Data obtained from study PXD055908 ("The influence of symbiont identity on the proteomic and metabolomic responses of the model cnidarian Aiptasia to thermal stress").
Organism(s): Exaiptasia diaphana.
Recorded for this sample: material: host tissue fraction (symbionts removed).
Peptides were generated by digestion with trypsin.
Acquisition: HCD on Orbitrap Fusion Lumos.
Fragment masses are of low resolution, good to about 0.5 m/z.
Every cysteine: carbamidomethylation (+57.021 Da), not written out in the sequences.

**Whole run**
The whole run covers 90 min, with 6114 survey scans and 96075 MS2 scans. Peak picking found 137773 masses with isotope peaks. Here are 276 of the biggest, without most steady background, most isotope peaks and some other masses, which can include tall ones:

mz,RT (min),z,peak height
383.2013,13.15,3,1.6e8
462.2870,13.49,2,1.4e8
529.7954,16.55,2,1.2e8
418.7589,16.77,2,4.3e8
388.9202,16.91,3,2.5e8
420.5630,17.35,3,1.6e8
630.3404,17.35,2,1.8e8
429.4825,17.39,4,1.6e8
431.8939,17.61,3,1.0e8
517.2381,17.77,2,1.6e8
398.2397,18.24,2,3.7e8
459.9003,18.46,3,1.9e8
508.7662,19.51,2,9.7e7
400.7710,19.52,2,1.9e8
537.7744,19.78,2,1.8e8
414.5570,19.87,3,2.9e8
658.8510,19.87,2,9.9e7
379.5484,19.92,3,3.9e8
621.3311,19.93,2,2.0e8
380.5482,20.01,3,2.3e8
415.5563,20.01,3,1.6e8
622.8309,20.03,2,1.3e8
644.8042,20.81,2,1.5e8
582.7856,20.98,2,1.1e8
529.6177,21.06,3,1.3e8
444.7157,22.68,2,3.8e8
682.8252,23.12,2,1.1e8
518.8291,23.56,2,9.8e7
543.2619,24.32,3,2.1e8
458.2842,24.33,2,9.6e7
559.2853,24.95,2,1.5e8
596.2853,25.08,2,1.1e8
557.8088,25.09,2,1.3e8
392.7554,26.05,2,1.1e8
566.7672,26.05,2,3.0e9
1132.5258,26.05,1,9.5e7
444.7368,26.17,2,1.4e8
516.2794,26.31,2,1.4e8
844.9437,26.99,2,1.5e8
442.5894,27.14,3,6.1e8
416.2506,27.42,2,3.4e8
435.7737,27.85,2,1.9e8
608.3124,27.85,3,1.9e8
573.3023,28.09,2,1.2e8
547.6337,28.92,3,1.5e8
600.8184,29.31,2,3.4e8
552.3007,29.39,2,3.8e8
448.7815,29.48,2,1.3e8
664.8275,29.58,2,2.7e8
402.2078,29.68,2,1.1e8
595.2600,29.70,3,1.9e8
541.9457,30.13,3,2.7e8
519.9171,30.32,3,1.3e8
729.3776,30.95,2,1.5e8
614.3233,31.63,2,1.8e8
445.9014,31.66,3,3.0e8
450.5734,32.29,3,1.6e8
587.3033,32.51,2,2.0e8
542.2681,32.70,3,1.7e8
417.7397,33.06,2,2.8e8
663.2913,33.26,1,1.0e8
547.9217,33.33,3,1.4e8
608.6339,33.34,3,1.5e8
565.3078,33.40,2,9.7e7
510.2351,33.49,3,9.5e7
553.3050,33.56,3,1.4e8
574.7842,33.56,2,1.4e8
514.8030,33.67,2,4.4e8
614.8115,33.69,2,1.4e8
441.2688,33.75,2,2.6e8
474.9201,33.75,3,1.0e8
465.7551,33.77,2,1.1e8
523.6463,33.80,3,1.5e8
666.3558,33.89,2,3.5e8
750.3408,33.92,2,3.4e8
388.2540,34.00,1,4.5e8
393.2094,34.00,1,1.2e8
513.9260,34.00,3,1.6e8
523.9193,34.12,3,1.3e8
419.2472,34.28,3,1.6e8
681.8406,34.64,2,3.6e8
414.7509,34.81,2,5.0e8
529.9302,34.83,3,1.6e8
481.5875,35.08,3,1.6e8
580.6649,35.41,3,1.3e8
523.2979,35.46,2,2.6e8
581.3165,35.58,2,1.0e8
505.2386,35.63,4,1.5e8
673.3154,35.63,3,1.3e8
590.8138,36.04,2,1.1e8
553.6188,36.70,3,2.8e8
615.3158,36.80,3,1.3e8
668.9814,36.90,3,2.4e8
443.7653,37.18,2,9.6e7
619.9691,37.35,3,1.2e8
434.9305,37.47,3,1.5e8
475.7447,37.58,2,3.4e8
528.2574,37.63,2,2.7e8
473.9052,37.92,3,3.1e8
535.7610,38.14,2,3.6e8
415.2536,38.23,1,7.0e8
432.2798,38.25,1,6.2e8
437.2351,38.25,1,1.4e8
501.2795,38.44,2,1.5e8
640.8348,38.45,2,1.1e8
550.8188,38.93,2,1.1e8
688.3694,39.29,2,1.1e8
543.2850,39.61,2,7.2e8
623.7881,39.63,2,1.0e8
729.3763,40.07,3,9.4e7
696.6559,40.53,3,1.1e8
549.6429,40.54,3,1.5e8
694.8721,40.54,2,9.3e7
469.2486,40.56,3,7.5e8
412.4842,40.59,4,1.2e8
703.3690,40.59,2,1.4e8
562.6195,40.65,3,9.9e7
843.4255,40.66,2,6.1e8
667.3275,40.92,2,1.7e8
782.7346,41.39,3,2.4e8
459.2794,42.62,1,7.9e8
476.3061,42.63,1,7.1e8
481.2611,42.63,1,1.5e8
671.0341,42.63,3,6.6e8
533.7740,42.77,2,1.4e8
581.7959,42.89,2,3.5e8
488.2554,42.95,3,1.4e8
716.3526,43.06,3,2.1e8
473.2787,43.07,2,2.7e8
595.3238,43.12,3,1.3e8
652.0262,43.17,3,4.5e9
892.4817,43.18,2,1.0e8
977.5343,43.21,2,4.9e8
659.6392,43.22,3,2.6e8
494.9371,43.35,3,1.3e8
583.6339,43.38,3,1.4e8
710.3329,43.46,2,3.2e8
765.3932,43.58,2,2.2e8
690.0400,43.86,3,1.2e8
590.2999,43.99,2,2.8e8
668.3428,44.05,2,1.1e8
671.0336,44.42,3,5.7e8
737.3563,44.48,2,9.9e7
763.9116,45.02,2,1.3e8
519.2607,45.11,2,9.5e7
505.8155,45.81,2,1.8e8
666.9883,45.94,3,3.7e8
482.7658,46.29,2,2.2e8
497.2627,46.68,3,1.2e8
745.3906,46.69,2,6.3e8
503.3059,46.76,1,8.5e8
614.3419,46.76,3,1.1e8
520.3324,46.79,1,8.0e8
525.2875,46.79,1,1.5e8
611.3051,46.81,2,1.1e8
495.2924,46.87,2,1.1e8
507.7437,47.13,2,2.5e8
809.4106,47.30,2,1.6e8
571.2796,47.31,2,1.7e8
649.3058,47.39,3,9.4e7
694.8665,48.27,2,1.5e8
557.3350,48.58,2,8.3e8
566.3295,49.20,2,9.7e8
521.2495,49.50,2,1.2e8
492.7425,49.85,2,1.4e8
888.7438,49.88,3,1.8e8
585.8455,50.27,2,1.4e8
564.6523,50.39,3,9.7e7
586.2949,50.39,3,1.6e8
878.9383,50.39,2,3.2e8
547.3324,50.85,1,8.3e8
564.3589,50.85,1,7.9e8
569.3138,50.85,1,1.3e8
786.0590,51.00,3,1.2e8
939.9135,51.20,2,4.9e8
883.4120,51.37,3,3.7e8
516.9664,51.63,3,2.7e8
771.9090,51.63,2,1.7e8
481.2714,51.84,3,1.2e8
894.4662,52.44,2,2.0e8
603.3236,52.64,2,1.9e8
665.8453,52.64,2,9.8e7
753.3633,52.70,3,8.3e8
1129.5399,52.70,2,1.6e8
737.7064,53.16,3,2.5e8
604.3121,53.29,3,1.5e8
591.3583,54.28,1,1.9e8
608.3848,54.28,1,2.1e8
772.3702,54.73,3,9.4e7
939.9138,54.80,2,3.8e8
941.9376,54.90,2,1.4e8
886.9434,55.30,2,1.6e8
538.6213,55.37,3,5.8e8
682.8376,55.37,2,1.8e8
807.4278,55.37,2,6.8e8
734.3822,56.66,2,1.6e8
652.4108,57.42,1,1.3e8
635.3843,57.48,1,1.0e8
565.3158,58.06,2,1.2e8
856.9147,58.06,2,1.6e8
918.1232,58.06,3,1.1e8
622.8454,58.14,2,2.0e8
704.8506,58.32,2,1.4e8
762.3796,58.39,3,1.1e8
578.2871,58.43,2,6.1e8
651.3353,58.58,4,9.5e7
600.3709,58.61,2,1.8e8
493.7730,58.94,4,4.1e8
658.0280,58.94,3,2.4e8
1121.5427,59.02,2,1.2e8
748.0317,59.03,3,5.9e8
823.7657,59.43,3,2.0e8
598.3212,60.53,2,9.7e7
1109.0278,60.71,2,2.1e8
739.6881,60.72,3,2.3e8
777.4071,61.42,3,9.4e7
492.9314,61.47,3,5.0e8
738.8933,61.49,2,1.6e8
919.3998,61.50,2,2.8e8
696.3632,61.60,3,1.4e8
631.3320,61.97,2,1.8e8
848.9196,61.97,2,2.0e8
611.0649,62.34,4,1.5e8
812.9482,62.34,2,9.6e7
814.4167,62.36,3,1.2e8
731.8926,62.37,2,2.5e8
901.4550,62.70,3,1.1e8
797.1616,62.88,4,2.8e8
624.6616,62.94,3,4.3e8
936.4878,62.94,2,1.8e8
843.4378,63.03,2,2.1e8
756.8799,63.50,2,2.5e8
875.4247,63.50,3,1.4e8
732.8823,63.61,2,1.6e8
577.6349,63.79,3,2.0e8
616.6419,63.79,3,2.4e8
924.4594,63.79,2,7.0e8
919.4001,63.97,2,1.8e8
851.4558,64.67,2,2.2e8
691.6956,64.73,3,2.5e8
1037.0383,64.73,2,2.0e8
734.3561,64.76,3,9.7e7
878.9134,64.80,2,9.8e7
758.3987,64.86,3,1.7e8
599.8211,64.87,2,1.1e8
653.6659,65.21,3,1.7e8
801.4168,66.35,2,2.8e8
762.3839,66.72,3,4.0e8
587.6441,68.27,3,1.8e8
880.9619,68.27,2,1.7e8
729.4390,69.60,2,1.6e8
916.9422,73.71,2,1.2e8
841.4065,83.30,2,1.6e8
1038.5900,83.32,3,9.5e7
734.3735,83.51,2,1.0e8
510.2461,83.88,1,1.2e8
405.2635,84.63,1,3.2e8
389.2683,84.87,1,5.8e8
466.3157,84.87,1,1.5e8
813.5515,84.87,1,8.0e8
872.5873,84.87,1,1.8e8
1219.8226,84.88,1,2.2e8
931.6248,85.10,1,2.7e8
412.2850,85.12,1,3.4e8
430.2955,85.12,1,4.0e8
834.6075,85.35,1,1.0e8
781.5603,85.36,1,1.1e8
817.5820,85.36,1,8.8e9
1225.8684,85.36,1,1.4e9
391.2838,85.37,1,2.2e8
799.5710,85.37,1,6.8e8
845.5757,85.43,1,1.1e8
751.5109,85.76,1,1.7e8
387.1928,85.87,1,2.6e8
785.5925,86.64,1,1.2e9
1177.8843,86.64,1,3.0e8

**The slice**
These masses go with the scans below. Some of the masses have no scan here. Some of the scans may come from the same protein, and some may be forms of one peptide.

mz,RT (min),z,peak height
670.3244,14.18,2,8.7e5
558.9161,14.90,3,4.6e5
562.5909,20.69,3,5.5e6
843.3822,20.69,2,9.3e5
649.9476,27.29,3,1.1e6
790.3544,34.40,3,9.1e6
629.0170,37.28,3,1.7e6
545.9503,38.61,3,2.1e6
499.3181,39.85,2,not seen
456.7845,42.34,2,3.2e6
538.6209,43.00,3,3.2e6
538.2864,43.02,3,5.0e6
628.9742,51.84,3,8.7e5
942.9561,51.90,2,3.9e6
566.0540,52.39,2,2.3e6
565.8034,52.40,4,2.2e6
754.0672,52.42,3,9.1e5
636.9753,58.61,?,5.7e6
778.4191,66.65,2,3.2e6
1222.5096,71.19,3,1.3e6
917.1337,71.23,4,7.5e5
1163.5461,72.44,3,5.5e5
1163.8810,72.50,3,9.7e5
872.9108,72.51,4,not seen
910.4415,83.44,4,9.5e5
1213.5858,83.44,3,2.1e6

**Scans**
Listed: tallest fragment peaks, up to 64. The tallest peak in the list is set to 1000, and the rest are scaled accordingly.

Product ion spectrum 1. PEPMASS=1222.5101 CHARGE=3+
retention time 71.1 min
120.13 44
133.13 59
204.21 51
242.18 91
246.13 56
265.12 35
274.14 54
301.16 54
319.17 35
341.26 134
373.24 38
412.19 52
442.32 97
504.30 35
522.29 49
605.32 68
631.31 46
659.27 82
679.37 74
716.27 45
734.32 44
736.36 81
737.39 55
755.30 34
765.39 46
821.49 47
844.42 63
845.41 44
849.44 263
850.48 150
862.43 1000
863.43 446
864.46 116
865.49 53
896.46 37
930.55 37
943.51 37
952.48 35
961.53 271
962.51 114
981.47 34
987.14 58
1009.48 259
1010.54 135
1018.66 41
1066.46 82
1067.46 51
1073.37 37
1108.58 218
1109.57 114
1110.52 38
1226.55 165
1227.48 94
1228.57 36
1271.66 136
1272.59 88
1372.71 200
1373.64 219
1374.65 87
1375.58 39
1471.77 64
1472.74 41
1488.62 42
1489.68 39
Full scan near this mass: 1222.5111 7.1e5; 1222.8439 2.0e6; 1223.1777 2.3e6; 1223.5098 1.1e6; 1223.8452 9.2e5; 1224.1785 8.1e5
Peak identities: 862.43 (y_7) | 863.43 (y_7 M+1) | 961.53 (y_8) | 849.44 (b_7) | 1009.48 (b_8) | 1373.64 (b_11) | 1108.58 (y_9) | 1372.71 (y_11) | 1226.55 (b_10) | 850.48 (b_7 M+1) | 1271.66 (y_10) | 1010.54 (b_8 M+1) | 341.26 (y_3) | 1109.57 (y_9 M+1) | 962.51 (y_8 M+1) | 442.32 (y_4) | 1227.48 (b_10 M+1) | 242.18 (b_2) | 1272.59 (y_10 M+1) | 1374.65 (b_11 M+1) | 1066.46 (b_9) | 736.36 (b_6) | 679.37 (b_5) | 605.32 (y_5) | 1471.77 (y_12) | 844.42 (y_7-H2O) | 1067.46 (b_9 M+1) | 204.21 (y_2) | 821.49 (a_7) | 765.39 (y_6) | 120.13 (imm F) | 1488.62 (b_12) | 1472.74 (y_12 M+1) | 1489.68 (b_12 M+1) | 981.47 (a_8)
What it could be:
1. [+42.0106]-AQWNHGLCGCFDDCGTCLVTYFVPCYTHGK, 0.99

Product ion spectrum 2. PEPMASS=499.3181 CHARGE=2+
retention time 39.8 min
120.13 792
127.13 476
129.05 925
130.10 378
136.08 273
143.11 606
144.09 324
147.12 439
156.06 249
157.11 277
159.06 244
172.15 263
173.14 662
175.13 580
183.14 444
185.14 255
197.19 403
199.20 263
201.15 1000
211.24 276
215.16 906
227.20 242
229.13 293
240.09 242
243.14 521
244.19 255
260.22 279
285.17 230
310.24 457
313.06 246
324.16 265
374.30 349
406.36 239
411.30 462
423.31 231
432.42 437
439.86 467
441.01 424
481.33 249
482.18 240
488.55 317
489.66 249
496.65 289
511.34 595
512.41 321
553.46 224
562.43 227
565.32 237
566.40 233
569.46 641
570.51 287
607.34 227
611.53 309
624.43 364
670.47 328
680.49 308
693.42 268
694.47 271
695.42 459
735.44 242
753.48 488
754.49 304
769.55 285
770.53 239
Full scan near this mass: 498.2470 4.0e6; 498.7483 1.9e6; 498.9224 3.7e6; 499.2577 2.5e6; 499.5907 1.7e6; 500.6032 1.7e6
Peak identities: 201.15 (a_2) | 129.05 (y_1-H2O) | 569.46 (y_5) | 310.24 (b_3-H2O) | 147.12 (y_1) | 670.47 (y_6) | 229.13 (b_2) | 570.51 (y_5 M+1) | 769.55 (y_7) | 260.22 (y_2) | 211.24 (b_2-H2O)
What it could be:
1. EVVTPLVIK, 0.99

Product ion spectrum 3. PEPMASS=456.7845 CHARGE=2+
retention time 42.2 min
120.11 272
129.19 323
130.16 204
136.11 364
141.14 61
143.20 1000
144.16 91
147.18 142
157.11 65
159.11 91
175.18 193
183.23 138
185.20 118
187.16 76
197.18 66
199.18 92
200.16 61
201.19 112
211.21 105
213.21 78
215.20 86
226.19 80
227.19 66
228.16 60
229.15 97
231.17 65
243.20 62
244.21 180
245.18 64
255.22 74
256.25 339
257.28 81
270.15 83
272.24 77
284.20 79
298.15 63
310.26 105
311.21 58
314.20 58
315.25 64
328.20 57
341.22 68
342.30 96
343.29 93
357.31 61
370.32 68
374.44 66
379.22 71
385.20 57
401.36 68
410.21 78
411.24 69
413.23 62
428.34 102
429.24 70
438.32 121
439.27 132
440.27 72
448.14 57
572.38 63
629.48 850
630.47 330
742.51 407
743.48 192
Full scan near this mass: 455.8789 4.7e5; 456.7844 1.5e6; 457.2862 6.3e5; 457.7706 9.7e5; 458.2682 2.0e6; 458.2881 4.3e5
Peak identities: none
What it could be: no reliable match

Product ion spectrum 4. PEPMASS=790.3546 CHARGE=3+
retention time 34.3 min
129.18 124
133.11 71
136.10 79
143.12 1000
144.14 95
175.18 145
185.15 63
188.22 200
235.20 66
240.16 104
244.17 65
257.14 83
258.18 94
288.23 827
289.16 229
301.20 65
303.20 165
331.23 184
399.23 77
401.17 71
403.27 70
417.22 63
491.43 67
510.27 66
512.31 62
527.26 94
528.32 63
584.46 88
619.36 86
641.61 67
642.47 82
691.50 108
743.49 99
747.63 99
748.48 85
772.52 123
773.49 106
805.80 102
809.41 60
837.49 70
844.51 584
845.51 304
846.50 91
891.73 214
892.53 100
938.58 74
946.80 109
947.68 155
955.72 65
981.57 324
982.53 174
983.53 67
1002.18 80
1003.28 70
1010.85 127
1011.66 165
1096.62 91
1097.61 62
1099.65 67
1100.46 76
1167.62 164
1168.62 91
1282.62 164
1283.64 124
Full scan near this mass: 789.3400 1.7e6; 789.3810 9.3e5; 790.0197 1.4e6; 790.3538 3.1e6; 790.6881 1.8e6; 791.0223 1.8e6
Peak identities: none
What it could be: no peptide assigned

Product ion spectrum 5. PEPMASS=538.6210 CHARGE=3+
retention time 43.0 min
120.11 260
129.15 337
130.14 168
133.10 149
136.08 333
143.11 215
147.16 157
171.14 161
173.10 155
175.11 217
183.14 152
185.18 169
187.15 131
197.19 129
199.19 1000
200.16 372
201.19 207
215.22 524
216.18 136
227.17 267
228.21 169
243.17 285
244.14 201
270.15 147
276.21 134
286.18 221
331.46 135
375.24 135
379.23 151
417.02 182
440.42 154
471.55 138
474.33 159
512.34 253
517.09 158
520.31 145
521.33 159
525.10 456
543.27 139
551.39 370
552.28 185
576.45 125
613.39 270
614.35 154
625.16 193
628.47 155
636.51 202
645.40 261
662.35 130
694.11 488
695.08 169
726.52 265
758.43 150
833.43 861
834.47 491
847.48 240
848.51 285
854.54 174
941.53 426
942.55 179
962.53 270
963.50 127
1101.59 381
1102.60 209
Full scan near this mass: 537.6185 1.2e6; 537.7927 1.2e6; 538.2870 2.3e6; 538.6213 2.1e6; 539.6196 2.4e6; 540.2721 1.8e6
Peak identities: 199.19 (a_2) | 694.11 (y_12++) | 941.53 (y_8) | 1101.59 (y_9 or b_10) | 551.39 (y_9++ or b_10++) | 613.39 (y_5) | 227.17 (b_2) | 726.52 (y_6) | 512.34 (y_4 or b_5) | 175.11 (y_1) | 636.51 (y_11++) | 942.55 (y_8 M+1) | 854.54 (y_7) | 471.55 (y_8++) | 375.24 (y_3) | 276.21 (y_2)
What it could be:
1. LIDGICSQLTHVTR selected as M+1, 0.99

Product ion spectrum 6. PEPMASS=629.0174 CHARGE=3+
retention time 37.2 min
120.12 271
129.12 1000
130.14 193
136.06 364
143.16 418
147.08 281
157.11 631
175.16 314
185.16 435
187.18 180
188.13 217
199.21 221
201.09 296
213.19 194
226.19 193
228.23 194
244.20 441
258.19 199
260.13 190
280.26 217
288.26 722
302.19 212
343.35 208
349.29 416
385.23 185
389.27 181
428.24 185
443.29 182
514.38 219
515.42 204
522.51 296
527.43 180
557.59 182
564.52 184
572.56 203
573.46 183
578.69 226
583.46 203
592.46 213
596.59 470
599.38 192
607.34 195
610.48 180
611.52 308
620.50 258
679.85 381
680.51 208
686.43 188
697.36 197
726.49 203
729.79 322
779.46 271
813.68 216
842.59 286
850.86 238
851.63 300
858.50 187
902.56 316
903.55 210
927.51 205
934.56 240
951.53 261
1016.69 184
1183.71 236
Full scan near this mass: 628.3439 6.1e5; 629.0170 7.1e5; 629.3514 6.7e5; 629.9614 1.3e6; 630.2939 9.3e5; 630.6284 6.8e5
Peak identities: 129.12 (y_1-H2O) | 157.11 (a_2) | 185.16 (b_2) | 679.85 (y_12++) | 729.79 (y_13++) | 902.56 (y_8) | 147.08 (y_1) | 850.86 (y_15++) | 813.68 (b_15++) | 903.55 (y_8 M+1) | 260.13 (y_2) | 428.24 (b_4 or b_8++) | 389.27 (y_3) | 527.43 (b_5)
What it could be:
1. ALNEVTINKGNLQTEIK, 0.99

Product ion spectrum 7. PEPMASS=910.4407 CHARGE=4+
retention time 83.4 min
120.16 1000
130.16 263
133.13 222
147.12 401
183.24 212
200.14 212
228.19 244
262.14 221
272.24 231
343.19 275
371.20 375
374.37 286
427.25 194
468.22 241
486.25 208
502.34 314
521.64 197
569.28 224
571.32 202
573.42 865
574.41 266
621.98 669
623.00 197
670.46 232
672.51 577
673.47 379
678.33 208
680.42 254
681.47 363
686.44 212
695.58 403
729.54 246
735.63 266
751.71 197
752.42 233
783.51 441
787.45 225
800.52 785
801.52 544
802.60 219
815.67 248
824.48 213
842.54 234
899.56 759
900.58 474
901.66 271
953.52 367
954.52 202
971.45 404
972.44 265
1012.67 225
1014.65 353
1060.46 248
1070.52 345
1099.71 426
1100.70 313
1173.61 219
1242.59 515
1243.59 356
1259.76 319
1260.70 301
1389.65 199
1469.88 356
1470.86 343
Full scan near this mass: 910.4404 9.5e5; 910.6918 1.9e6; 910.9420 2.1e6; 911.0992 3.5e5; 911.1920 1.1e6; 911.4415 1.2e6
Peak identities: 120.16 (imm F) | 573.42 (y_5) | 800.52 (y_7) | 899.56 (y_8) | 621.98 (b_12++) | 672.51 (y_6) | 1242.59 (b_12) | 900.58 (y_8 M+1) | 783.51 (y_7-NH3) | 1099.71 (y_10) | 971.45 (b_9) | 695.58 (b_13++) | 147.12 (y_1) | 1243.59 (b_12 M+1) | 1469.88 (y_13) | 1070.52 (b_10) | 1470.86 (y_13 M+1) | 1259.76 (y_11) | 502.34 (y_4) | 1100.70 (y_10 M+1) | 1260.70 (y_11 M+1) | 374.37 (y_3) | 574.41 (y_5 M+1) | 735.63 (y_13++) | 972.44 (b_9 M+1) | 130.16 (y_1-NH3) | 680.42 (b_6) | 815.67 (y_14++) | 228.19 (y_2-H2O) | 1012.67 (y_9) | 824.48 (b_8) | 486.25 (b_9++) | 1389.65 (b_13)
What it could be:
1. EQHGIDGSFVGDFLVTCFCPLCSLVQVAQQVK, 0.99

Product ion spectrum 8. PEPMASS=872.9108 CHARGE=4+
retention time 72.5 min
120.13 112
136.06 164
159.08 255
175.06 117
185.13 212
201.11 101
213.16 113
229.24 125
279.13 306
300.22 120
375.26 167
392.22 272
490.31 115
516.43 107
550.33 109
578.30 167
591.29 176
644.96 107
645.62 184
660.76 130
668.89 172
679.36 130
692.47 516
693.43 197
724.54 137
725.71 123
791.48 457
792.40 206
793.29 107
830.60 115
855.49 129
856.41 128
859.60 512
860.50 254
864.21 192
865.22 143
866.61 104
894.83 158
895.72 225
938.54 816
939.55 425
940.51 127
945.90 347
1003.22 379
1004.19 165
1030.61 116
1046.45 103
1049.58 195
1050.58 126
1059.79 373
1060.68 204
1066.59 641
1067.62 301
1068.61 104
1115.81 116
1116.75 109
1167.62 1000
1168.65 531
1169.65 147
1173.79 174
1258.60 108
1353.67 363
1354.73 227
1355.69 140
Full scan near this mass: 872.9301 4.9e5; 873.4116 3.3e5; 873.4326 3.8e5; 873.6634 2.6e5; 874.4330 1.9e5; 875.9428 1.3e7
Peak identities: 859.60 (y_14++) | 1003.22 (y_17++) | 1059.79 (y_18++) | 1353.67 (b_12-H2O) | 945.90 (y_16++) | 1354.73 (b_12-H2O M+1) | 185.13 (a_2) | 1173.79 (y_20++ or b_21-H2O++) | 136.06 (imm Y) | 894.83 (y_15++) | 300.22 (y_4++) | 175.06 (y_1) | 1030.61 (b_9) | 213.16 (b_2) | 120.13 (imm F) | 1258.60 (b_11) | 644.96 (y_10++)
What it could be:
1. VILDGDECQIDILDTAGQEDYAAIRDNYFR, 0.90

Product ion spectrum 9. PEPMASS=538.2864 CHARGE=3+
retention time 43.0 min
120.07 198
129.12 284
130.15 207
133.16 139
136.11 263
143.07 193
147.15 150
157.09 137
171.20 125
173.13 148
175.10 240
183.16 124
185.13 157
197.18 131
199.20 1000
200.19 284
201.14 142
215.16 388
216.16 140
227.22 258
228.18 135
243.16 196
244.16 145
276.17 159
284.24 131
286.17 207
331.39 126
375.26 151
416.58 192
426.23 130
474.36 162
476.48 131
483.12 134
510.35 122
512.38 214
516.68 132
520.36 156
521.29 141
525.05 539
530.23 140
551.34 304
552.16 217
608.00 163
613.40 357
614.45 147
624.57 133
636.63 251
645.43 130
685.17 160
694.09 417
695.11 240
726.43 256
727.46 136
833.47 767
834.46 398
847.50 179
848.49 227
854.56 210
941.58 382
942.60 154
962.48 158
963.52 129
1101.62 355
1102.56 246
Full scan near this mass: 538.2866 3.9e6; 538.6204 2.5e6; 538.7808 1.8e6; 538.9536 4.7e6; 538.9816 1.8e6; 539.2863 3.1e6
Peak identities: 199.20 (a_2) | 694.09 (y_12++) | 941.58 (y_8) | 613.40 (y_5) | 1101.62 (y_9 or b_10) | 551.34 (y_9++ or b_10++) | 227.22 (b_2) | 726.43 (y_6) | 636.63 (y_11++) | 175.10 (y_1) | 512.38 (y_4 or b_5) | 854.56 (y_7) | 608.00 (y_10++) | 276.17 (y_2) | 942.60 (y_8 M+1) | 375.26 (y_3) | 614.45 (y_5 M+1) | 727.46 (y_6 M+1)
What it could be:
1. LIDGICSQLTHVTR, 0.99

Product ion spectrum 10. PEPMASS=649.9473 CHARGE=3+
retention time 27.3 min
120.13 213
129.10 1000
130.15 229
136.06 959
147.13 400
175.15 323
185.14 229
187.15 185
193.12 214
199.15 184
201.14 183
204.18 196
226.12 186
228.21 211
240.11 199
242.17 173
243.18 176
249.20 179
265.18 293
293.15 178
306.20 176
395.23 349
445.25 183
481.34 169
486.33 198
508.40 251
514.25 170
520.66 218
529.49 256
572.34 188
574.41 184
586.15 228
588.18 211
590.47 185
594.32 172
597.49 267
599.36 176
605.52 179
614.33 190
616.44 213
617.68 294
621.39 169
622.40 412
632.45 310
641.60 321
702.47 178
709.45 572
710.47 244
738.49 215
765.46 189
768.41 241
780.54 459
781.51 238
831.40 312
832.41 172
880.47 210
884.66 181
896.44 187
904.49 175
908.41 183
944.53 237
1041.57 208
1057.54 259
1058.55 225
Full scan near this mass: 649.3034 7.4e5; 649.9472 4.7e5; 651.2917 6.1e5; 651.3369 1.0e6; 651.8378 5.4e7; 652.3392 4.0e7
Peak identities: 136.06 (imm Y) | 709.45 (y_6) | 780.54 (y_7) | 622.40 (y_5) | 147.13 (b_2++) | 395.23 (y_3) | 175.15 (y_1) | 265.18 (a_2) | 508.40 (y_4) | 710.47 (y_6 M+1) | 768.41 (b_13-H2O++) | 781.51 (y_7 M+1) | 520.66 (b_8++) | 616.44 (b_5) | 880.47 (b_7) | 293.15 (b_2)
What it could be:
1. YEEGHYTCQASNIYGR, 0.99

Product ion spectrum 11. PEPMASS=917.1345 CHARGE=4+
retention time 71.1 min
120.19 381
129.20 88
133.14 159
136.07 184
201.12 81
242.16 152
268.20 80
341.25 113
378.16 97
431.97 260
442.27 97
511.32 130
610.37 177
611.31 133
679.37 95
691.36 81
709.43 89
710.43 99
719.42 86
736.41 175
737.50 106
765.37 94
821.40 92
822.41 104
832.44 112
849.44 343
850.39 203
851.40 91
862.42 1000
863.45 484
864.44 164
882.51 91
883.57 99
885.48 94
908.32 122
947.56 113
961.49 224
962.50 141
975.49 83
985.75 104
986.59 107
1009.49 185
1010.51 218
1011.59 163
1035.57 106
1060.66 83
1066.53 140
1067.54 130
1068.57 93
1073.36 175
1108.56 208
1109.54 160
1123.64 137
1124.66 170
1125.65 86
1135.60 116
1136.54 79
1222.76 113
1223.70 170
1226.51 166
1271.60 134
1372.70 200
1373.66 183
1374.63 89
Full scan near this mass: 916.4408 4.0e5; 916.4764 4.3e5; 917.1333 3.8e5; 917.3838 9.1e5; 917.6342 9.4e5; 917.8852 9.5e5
The same neutral mass as scan 1, at another charge and at about the same time. The peaks in common include that scan's y_3, y_4, y_6, y_7, y_8, y_9, y_10 and y_11.
Peak identities: 862.42 (y_7) | 863.45 (y_7 M+1) | 120.19 (imm F) | 849.44 (b_7) | 431.97 (y_7++) | 961.49 (y_8) | 1108.56 (y_9) | 850.39 (b_7 M+1) | 1372.70 (y_11) | 1009.49 (b_8) | 136.07 (imm Y) | 736.41 (b_6 or y_12++) | 1226.51 (b_10) | 1109.54 (y_9 M+1) | 242.16 (b_2) | 962.50 (y_8 M+1) | 1066.53 (b_9) | 1271.60 (y_10) | 341.25 (y_3) | 832.44 (b_7-NH3) | 442.27 (y_4) | 679.37 (b_5) | 765.37 (y_6) | 821.40 (a_7) | 882.51 (b_14++)
What it could be:
1. [+42.0106]-AQWNHGLCGCFDDCGTCLVTYFVPCYTHGK, 0.99

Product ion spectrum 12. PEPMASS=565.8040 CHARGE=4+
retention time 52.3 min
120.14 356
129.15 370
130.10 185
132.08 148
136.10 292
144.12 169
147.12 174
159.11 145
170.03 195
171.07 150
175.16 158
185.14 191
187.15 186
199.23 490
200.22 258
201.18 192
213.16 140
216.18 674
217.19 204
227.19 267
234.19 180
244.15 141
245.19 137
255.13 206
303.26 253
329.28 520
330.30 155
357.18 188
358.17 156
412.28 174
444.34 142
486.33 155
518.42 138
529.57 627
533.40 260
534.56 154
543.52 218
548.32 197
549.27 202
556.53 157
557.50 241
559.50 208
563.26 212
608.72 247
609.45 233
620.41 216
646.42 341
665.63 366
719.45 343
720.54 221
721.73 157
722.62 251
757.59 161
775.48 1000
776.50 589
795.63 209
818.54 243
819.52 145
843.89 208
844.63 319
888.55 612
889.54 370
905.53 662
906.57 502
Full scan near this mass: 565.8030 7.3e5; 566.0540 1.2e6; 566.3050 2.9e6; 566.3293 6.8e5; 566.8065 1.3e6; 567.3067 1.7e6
Peak identities: 665.63 (y_12++) | 120.14 (imm F) | 303.26 (y_2) | 818.54 (y_7 or b_8) | 795.63 (y_14++) | 559.50 (y_10++) | 357.18 (b_4-NH3) | 757.59 (b_15++) | 175.16 (y_1) | 444.34 (y_12+++ or b_5-NH3)
What it could be:
1. SGNDSIPFLLVGNKADLTDKR, 0.99

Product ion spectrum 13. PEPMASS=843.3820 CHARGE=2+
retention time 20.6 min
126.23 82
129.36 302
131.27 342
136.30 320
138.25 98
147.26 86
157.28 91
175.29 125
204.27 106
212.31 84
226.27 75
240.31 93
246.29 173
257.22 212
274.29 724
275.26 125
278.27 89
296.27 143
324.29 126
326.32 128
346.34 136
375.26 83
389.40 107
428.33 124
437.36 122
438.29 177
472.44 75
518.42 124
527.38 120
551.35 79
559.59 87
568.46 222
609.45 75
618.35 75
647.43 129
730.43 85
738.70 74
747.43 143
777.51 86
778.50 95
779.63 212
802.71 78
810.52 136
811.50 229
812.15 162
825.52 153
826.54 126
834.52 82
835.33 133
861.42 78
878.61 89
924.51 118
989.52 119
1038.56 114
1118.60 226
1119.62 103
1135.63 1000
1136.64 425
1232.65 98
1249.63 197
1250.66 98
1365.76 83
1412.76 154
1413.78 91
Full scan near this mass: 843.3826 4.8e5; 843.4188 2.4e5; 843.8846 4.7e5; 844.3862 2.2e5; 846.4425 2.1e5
Peak identities: 1135.63 (y_9) | 274.29 (b_2) | 1136.64 (y_9 M+1) | 136.30 (imm Y) | 1118.60 (y_9-NH3) | 568.46 (y_9++) | 257.22 (y_2-H2O or b_2-NH3) | 1249.63 (y_10) | 246.29 (a_2) | 1412.76 (y_11) | 810.52 (y_6) | 647.43 (y_5) | 275.26 (y_2) | 518.42 (y_4) | 437.36 (b_3) | 924.51 (y_7) | 1038.56 (y_8) | 389.40 (y_3) | 1119.62 (y_9-NH3 M+1) | 1250.66 (y_10 M+1) | 1232.65 (y_10-NH3) | 1413.78 (y_11 M+1) | 147.26 (y_1) | 834.52 (precursor-H2O++) | 551.35 (b_4)
What it could be:
1. LCYNPNNYEENKK, 0.99

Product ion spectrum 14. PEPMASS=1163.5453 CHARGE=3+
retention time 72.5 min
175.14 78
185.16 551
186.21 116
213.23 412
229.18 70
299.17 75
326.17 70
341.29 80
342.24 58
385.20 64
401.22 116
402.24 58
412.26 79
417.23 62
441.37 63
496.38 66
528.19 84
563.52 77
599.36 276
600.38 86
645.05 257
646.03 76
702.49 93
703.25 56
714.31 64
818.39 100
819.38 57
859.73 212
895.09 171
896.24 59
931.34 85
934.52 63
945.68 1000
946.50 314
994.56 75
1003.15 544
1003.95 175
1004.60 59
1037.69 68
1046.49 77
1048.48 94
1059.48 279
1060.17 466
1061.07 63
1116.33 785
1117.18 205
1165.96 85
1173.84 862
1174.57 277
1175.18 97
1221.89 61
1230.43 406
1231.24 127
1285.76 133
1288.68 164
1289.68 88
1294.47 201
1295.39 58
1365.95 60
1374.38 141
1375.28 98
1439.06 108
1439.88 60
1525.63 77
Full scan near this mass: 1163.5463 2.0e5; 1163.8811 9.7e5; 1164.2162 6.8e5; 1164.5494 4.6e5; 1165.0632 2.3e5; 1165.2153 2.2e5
Same neutral mass as scan 8, at another charge and at about the same time. The peaks in common include that scan's b_2, y_1, y_10++, y_14++, y_15++, y_16++, y_17++ and y_18++.
Peak identities: 945.68 (y_16++) | 1173.84 (y_20++) | 1116.33 (y_19++) | 185.16 (a_2) | 1003.15 (y_17++) | 213.23 (b_2) | 1230.43 (y_21++) | 1059.48 (y_18++) | 599.36 (y_4) | 645.05 (y_10++) | 859.73 (y_14++) | 1294.47 (y_22++) | 895.09 (y_15++) | 1288.68 (y_10) | 1374.38 (y_23++) | 1439.06 (y_24++) | 702.49 (y_11++) | 1289.68 (y_10 M+1) | 600.38 (y_4 M+1) | 528.19 (y_8++) | 175.14 (y_1) | 563.52 (y_9++) | 326.17 (b_3) | 1037.69 (y_8-NH3) | 714.31 (y_5) | 441.37 (b_4)
What it could be:
1. VILDGDECQIDILDTAGQEDYAAIRDNYFR, 0.99

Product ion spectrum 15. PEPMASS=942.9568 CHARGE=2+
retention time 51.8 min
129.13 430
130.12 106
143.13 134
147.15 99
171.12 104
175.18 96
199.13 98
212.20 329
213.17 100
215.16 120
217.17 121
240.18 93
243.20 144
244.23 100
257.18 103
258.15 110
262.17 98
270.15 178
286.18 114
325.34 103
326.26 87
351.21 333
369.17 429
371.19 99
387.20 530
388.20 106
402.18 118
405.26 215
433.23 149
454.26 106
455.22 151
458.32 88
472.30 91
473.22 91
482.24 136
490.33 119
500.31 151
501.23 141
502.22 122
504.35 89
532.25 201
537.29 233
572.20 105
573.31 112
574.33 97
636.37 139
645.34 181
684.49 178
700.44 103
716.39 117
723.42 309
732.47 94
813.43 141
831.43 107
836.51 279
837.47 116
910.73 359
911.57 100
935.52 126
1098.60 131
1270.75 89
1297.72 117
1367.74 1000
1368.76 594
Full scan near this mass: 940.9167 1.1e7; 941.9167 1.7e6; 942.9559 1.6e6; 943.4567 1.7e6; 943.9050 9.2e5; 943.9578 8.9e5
Peak identities: 1367.74 (y_13) | 1368.76 (y_13 M+1) | 387.20 (b_4-H2O) | 129.13 (y_1-H2O) | 723.42 (y_7) | 836.51 (y_8) | 537.29 (y_5) | 405.26 (b_4) | 684.49 (y_13++) | 500.31 (b_5-H2O) | 433.23 (y_4-NH3) | 636.37 (y_6) | 1098.60 (y_10) | 935.52 (y_9) | 217.17 (b_2) | 490.33 (a_5) | 837.47 (y_8 M+1) | 286.18 (b_3-H2O) | 388.20 (b_4-H2O M+1) | 147.15 (y_1) | 199.13 (b_2-H2O) | 1270.75 (y_12)
What it could be:
1. ESSTIPGDYVLSVSESSK, 0.99

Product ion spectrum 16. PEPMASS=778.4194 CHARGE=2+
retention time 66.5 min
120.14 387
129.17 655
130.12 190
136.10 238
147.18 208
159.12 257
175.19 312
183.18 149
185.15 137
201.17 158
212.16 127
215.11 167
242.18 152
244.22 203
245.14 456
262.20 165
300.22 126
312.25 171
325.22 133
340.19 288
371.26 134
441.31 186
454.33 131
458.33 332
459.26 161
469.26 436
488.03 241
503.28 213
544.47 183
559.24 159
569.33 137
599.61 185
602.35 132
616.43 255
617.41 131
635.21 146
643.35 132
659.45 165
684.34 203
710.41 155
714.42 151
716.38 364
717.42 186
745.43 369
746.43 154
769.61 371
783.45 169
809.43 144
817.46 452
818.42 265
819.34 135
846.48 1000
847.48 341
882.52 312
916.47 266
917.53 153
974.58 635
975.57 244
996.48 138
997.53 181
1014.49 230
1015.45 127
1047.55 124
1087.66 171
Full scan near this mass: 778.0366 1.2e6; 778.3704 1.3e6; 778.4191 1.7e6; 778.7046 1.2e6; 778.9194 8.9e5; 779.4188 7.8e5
Peak identities: 846.48 (y_7) | 974.58 (y_8) | 469.26 (b_4) | 769.61 (precursor-H2O++) | 745.43 (y_6) | 847.48 (y_7 M+1) | 175.19 (y_1) | 340.19 (b_3) | 616.43 (y_5) | 975.57 (y_8 M+1) | 488.03 (y_8++) | 503.28 (y_4) | 441.31 (a_4) | 544.47 (y_9++) | 312.25 (a_3) | 1087.66 (y_9) | 783.45 (a_7) | 710.41 (b_6) | 746.43 (y_6 M+1) | 617.41 (y_5 M+1)
What it could be:
1. [-17.0265]-QLDELKTELSQLR, 0.99

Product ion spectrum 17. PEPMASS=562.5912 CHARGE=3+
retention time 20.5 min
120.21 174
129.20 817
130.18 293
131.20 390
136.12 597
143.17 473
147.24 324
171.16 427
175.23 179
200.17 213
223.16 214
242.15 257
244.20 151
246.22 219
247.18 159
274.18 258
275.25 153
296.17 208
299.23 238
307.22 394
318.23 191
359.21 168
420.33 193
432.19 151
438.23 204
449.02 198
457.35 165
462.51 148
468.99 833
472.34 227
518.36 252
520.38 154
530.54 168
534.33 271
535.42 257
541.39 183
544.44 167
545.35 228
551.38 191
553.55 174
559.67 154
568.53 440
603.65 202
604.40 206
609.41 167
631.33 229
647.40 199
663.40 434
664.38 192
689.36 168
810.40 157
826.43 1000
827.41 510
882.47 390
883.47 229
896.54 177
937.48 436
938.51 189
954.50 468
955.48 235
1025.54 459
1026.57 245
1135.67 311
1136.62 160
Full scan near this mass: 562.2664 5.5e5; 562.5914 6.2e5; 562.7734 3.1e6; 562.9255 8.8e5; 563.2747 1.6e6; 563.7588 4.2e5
The same neutral mass as scan 13, in a different charge state and at about the same time. Shared peaks include that scan's b_2, b_4, y_1, y_4, y_5, y_6, y_9 and y_9++.
Peak identities: 129.20 (y_1-H2O) | 136.12 (imm Y) | 568.53 (y_9++) | 147.24 (y_1) | 1135.67 (y_9) | 534.33 (b_4-NH3) | 274.18 (b_2) | 518.36 (y_4) | 631.33 (b_5-NH3) | 246.22 (a_2) | 647.40 (y_5) | 551.38 (b_4) | 1136.62 (y_9 M+1) | 810.40 (y_6)
What it could be:
1. LCYNPNNYEENKK, 0.99

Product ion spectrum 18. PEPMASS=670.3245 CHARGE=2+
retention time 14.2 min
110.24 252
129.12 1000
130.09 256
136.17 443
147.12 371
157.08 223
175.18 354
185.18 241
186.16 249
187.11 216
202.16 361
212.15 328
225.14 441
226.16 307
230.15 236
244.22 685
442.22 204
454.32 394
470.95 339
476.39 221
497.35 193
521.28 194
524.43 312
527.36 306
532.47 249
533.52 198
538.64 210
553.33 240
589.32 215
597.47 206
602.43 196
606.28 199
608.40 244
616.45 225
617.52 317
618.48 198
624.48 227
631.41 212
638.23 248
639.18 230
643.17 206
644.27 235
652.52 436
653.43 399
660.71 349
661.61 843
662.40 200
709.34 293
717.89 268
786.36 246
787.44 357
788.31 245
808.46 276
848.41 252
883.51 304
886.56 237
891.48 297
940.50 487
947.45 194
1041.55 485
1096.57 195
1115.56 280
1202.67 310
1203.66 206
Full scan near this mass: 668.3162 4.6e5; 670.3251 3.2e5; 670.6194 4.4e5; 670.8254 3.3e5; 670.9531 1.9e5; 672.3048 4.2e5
Peak identities: 129.12 (y_1-H2O) | 661.61 (precursor-H2O++) | 244.22 (y_2) | 225.14 (b_2) | 454.32 (b_4) | 147.12 (y_1) | 787.44 (y_7) | 1202.67 (y_11) | 709.34 (b_7) | 1115.56 (y_10) | 808.46 (b_8) | 553.33 (b_5) | 886.56 (y_8) | 631.41 (y_5) | 597.47 (b_11++) | 1203.66 (y_11 M+1) | 1096.57 (b_10)
What it could be:
1. HSNDVGVVCQPK, 0.99

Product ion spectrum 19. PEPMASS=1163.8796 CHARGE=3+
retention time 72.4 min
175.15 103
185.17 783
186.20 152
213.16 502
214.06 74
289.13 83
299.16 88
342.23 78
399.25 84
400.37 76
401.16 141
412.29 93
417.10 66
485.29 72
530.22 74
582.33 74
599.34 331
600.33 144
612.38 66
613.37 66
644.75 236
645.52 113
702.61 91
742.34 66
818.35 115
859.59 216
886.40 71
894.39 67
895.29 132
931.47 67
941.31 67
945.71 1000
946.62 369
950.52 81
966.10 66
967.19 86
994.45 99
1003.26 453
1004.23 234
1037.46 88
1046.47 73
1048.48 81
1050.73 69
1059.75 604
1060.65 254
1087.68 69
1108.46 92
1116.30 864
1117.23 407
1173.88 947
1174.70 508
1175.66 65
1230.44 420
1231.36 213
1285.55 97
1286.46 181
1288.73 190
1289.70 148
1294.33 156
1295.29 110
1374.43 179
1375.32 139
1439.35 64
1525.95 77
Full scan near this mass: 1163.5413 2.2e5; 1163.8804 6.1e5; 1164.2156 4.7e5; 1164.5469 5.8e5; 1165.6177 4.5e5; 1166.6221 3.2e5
Peak identities: 945.71 (y_16++) | 1173.88 (y_20++) | 1116.30 (y_19++) | 185.17 (a_2) | 1059.75 (y_18++) | 213.16 (b_2) | 1003.26 (y_17++) | 1230.44 (y_21++) | 599.34 (y_4) | 644.75 (y_10++) | 859.59 (y_14++) | 1288.73 (y_10) | 1374.43 (y_23++) | 1294.33 (y_22++) | 1289.70 (y_10 M+1) | 600.33 (y_4 M+1) | 895.29 (y_15++) | 175.15 (y_1) | 994.45 (y_17-NH3++ or y_17-H2O++) | 1108.46 (y_9-NH3) | 702.61 (y_11++) | 1037.46 (y_8-NH3) | 582.33 (y_4-NH3) | 485.29 (y_3) | 1050.73 (y_18-H2O++) | 742.34 (b_7)
What it could be:
1. VILDGDECQIDILDTAGQEDYAAIRDNYFR selected as M+1, 0.95

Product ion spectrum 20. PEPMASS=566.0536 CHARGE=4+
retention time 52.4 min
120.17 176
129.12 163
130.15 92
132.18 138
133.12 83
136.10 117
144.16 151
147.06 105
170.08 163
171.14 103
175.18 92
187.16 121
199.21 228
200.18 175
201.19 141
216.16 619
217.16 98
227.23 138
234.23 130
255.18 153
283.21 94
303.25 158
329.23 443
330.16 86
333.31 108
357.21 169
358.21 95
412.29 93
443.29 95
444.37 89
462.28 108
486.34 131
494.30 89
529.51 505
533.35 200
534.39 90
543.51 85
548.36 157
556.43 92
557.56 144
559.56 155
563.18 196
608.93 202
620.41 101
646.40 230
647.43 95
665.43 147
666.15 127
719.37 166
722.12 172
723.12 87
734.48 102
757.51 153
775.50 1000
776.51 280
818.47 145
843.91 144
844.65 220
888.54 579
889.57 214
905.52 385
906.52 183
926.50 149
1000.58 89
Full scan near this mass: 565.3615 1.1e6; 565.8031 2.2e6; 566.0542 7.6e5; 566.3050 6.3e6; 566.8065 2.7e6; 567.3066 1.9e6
Peak identities: 608.93 (y_11++) | 120.17 (imm F) | 722.12 (y_13++ or b_14++) | 303.25 (y_2) | 559.56 (y_10++) | 757.51 (b_15++) | 665.43 (y_12++) | 818.47 (y_7 or b_8) | 843.91 (y_15++) | 175.18 (y_1)
What it could be:
1. SGNDSIPFLLVGNKADLTDKR selected as M+1, 0.90

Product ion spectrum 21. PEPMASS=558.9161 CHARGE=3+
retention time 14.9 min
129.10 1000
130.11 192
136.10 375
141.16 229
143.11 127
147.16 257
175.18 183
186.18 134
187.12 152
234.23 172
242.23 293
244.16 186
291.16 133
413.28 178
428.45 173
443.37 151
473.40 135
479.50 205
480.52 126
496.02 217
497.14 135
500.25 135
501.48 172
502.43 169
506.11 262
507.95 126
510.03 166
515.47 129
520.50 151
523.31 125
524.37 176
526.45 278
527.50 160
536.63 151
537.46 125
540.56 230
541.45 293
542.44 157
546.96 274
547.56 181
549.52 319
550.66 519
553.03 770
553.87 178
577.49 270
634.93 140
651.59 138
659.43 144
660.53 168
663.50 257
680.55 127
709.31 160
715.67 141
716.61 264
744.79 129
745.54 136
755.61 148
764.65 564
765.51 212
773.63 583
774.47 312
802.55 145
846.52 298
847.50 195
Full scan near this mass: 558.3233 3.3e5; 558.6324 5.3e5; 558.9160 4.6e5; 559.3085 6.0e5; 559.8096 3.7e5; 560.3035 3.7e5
Peak identities: 129.10 (y_1-H2O or b_2++) | 553.03 (precursor-H2O+++) | 773.63 (y_13++) | 764.65 (b_13++) | 147.16 (y_1) | 234.23 (y_2) | 709.31 (y_12++)
What it could be:
1. QQESENDENHTKSK selected as M+1, 0.45

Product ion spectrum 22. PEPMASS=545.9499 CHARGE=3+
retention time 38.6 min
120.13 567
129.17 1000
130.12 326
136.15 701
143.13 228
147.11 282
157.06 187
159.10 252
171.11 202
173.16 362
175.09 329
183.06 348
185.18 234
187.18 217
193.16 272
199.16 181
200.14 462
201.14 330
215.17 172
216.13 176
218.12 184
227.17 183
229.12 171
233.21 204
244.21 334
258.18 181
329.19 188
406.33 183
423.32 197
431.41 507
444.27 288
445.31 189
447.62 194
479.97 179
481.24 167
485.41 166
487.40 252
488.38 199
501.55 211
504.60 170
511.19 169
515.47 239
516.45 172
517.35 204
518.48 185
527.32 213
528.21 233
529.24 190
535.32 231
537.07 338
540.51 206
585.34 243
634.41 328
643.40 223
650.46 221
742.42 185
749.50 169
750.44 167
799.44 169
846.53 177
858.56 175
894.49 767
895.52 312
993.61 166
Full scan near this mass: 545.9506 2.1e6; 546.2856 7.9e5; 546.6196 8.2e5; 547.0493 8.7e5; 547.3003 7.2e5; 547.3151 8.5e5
Peak identities: 129.17 (y_1-H2O) | 894.49 (y_8) | 136.15 (imm Y) | 200.14 (b_2) | 183.06 (b_2-NH3) | 634.41 (y_6) | 895.52 (y_8 M+1) | 147.11 (y_1) | 159.10 (imm W) | 535.32 (y_5) | 643.40 (b_5) | 329.19 (b_3) | 742.42 (b_6) | 218.12 (y_2) | 406.33 (y_4) | 993.61 (y_9)
What it could be:
1. AQEWKVPYVETSAK, 0.99

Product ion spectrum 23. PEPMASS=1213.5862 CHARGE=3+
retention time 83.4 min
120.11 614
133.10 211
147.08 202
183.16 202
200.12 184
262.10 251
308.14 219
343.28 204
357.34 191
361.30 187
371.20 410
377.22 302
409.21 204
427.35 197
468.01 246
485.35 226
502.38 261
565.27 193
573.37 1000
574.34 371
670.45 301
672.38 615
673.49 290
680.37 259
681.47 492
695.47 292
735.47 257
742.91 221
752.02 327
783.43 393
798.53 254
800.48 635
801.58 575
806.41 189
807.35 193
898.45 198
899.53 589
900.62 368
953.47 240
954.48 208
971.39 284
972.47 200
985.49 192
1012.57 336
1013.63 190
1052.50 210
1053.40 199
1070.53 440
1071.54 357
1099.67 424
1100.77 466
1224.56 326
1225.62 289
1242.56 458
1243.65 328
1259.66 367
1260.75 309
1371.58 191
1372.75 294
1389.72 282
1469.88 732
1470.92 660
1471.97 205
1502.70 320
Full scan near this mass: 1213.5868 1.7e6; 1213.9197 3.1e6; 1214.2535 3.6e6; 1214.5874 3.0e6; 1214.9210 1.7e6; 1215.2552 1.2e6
Same neutral mass as scan 7, at another charge and at about the same time. Shared peaks include that scan's y_6, y_7, y_8, y_9, y_10, y_11, y_13 and y_13++.
Peak identities: 573.37 (y_5) | 1469.88 (y_13) | 1470.92 (y_13 M+1) | 800.48 (y_7) | 672.38 (y_6) | 120.11 (imm F) | 899.53 (y_8) | 1242.56 (b_12) | 1070.53 (b_10) | 1099.67 (y_10) | 783.43 (y_7-NH3) | 574.34 (y_5 M+1) | 900.62 (y_8 M+1) | 1259.66 (y_11) | 1071.54 (b_10 M+1) | 1012.57 (y_9) | 1243.65 (b_12 M+1) | 752.02 (b_14++) | 1224.56 (b_12-H2O) | 1502.70 (b_14) | 1260.75 (y_11 M+1) | 377.22 (b_3-H2O) | 1372.75 (y_12) | 695.47 (b_13++) | 673.49 (y_6 M+1) | 1225.62 (b_12-H2O M+1) | 971.39 (b_9) | 1389.72 (b_13) | 502.38 (y_4) | 680.37 (b_6) | 735.47 (y_13++) | 953.47 (b_9-H2O) | 485.35 (y_4-NH3) | 1052.50 (b_10-H2O) | 147.08 (y_1) | 972.47 (b_9 M+1) | 565.27 (b_5) | 807.35 (b_8-NH3) | 1371.58 (b_13-H2O) | 1013.63 (y_9 M+1)
What it could be:
1. EQHGIDGSFVGDFLVTCFCPLCSLVQVAQQVK, 0.99

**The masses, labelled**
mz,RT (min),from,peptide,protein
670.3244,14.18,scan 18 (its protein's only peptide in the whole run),HSNDVGVVCQPK,Uncharacterized protein (A0A913XXF7) (rests on one peptide)
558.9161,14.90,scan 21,QQESENDENHTKSK selected as M+1 (only a guess),"Uncharacterized protein (A0A913YIZ9), if the peptide is right"
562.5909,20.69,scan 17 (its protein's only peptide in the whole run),LCYNPNNYEENKK,glutathione transferase (A0A913WU54) (rests on one peptide)
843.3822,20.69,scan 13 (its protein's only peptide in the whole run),LCYNPNNYEENKK,glutathione transferase (A0A913WU54) (rests on one peptide)
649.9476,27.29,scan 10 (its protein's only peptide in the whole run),YEEGHYTCQASNIYGR,Soluble interferon alpha/beta receptor OPG204 (A0A913XDN5) (rests on one peptide)
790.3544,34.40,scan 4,unlabelled,-
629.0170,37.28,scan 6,ALNEVTINKGNLQTEIK,Uncharacterized protein (A0A913YIZ9)
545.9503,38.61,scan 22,AQEWKVPYVETSAK,small monomeric GTPase (A0A913Y094)
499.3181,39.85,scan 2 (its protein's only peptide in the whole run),EVVTPLVIK,"Selenide, water dikinase (A0A913X3U5) (rests on one peptide)"
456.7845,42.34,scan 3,unlabelled,-
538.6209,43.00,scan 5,LIDGICSQLTHVTR selected as M+1,cysteine desulfurase (A0A913XE61)
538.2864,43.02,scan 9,LIDGICSQLTHVTR,cysteine desulfurase (A0A913XE61)
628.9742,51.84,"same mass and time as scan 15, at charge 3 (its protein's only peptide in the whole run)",ESSTIPGDYVLSVSESSK,Crk-like protein (A0A913WTL7) (rests on one peptide)
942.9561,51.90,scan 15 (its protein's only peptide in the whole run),ESSTIPGDYVLSVSESSK,Crk-like protein (A0A913WTL7) (rests on one peptide)
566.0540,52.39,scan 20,SGNDSIPFLLVGNKADLTDKR selected as M+1,small monomeric GTPase (A0A913Y094)
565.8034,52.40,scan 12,SGNDSIPFLLVGNKADLTDKR,small monomeric GTPase (A0A913Y094)
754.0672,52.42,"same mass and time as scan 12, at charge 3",SGNDSIPFLLVGNKADLTDKR,small monomeric GTPase (A0A913Y094)
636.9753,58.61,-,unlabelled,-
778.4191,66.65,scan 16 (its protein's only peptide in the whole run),[-17.0265]-QLDELKTELSQLR,Large ribosomal subunit protein uL29 (A0A913Y7V3) (rests on one peptide)
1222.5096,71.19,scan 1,[+42.0106]-AQWNHGLCGCFDDCGTCLVTYFVPCYTHGK,Uncharacterized protein (A0A913X9L5)
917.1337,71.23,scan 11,[+42.0106]-AQWNHGLCGCFDDCGTCLVTYFVPCYTHGK,Uncharacterized protein (A0A913X9L5)
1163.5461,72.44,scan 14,VILDGDECQIDILDTAGQEDYAAIRDNYFR,small monomeric GTPase (A0A913Y094)
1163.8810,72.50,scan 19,VILDGDECQIDILDTAGQEDYAAIRDNYFR selected as M+1,small monomeric GTPase (A0A913Y094)
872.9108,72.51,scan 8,VILDGDECQIDILDTAGQEDYAAIRDNYFR,small monomeric GTPase (A0A913Y094)
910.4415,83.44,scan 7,EQHGIDGSFVGDFLVTCFCPLCSLVQVAQQVK,Uncharacterized protein (A0A913X9L5)
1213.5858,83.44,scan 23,EQHGIDGSFVGDFLVTCFCPLCSLVQVAQQVK,Uncharacterized protein (A0A913X9L5)

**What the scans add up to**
- Scans 1, 7, 11 and 23: 2 peptides of Uncharacterized protein (A0A913X9L5). These scans cover residues 2-31 and 66-97 of its 108 residues.
- Scans 8, 12, 14, 19, 20 and 22: 3 peptides of small monomeric GTPase (A0A913Y094). These scans cover residues 52-81, 113-133 and 144-157 of its 199 residues.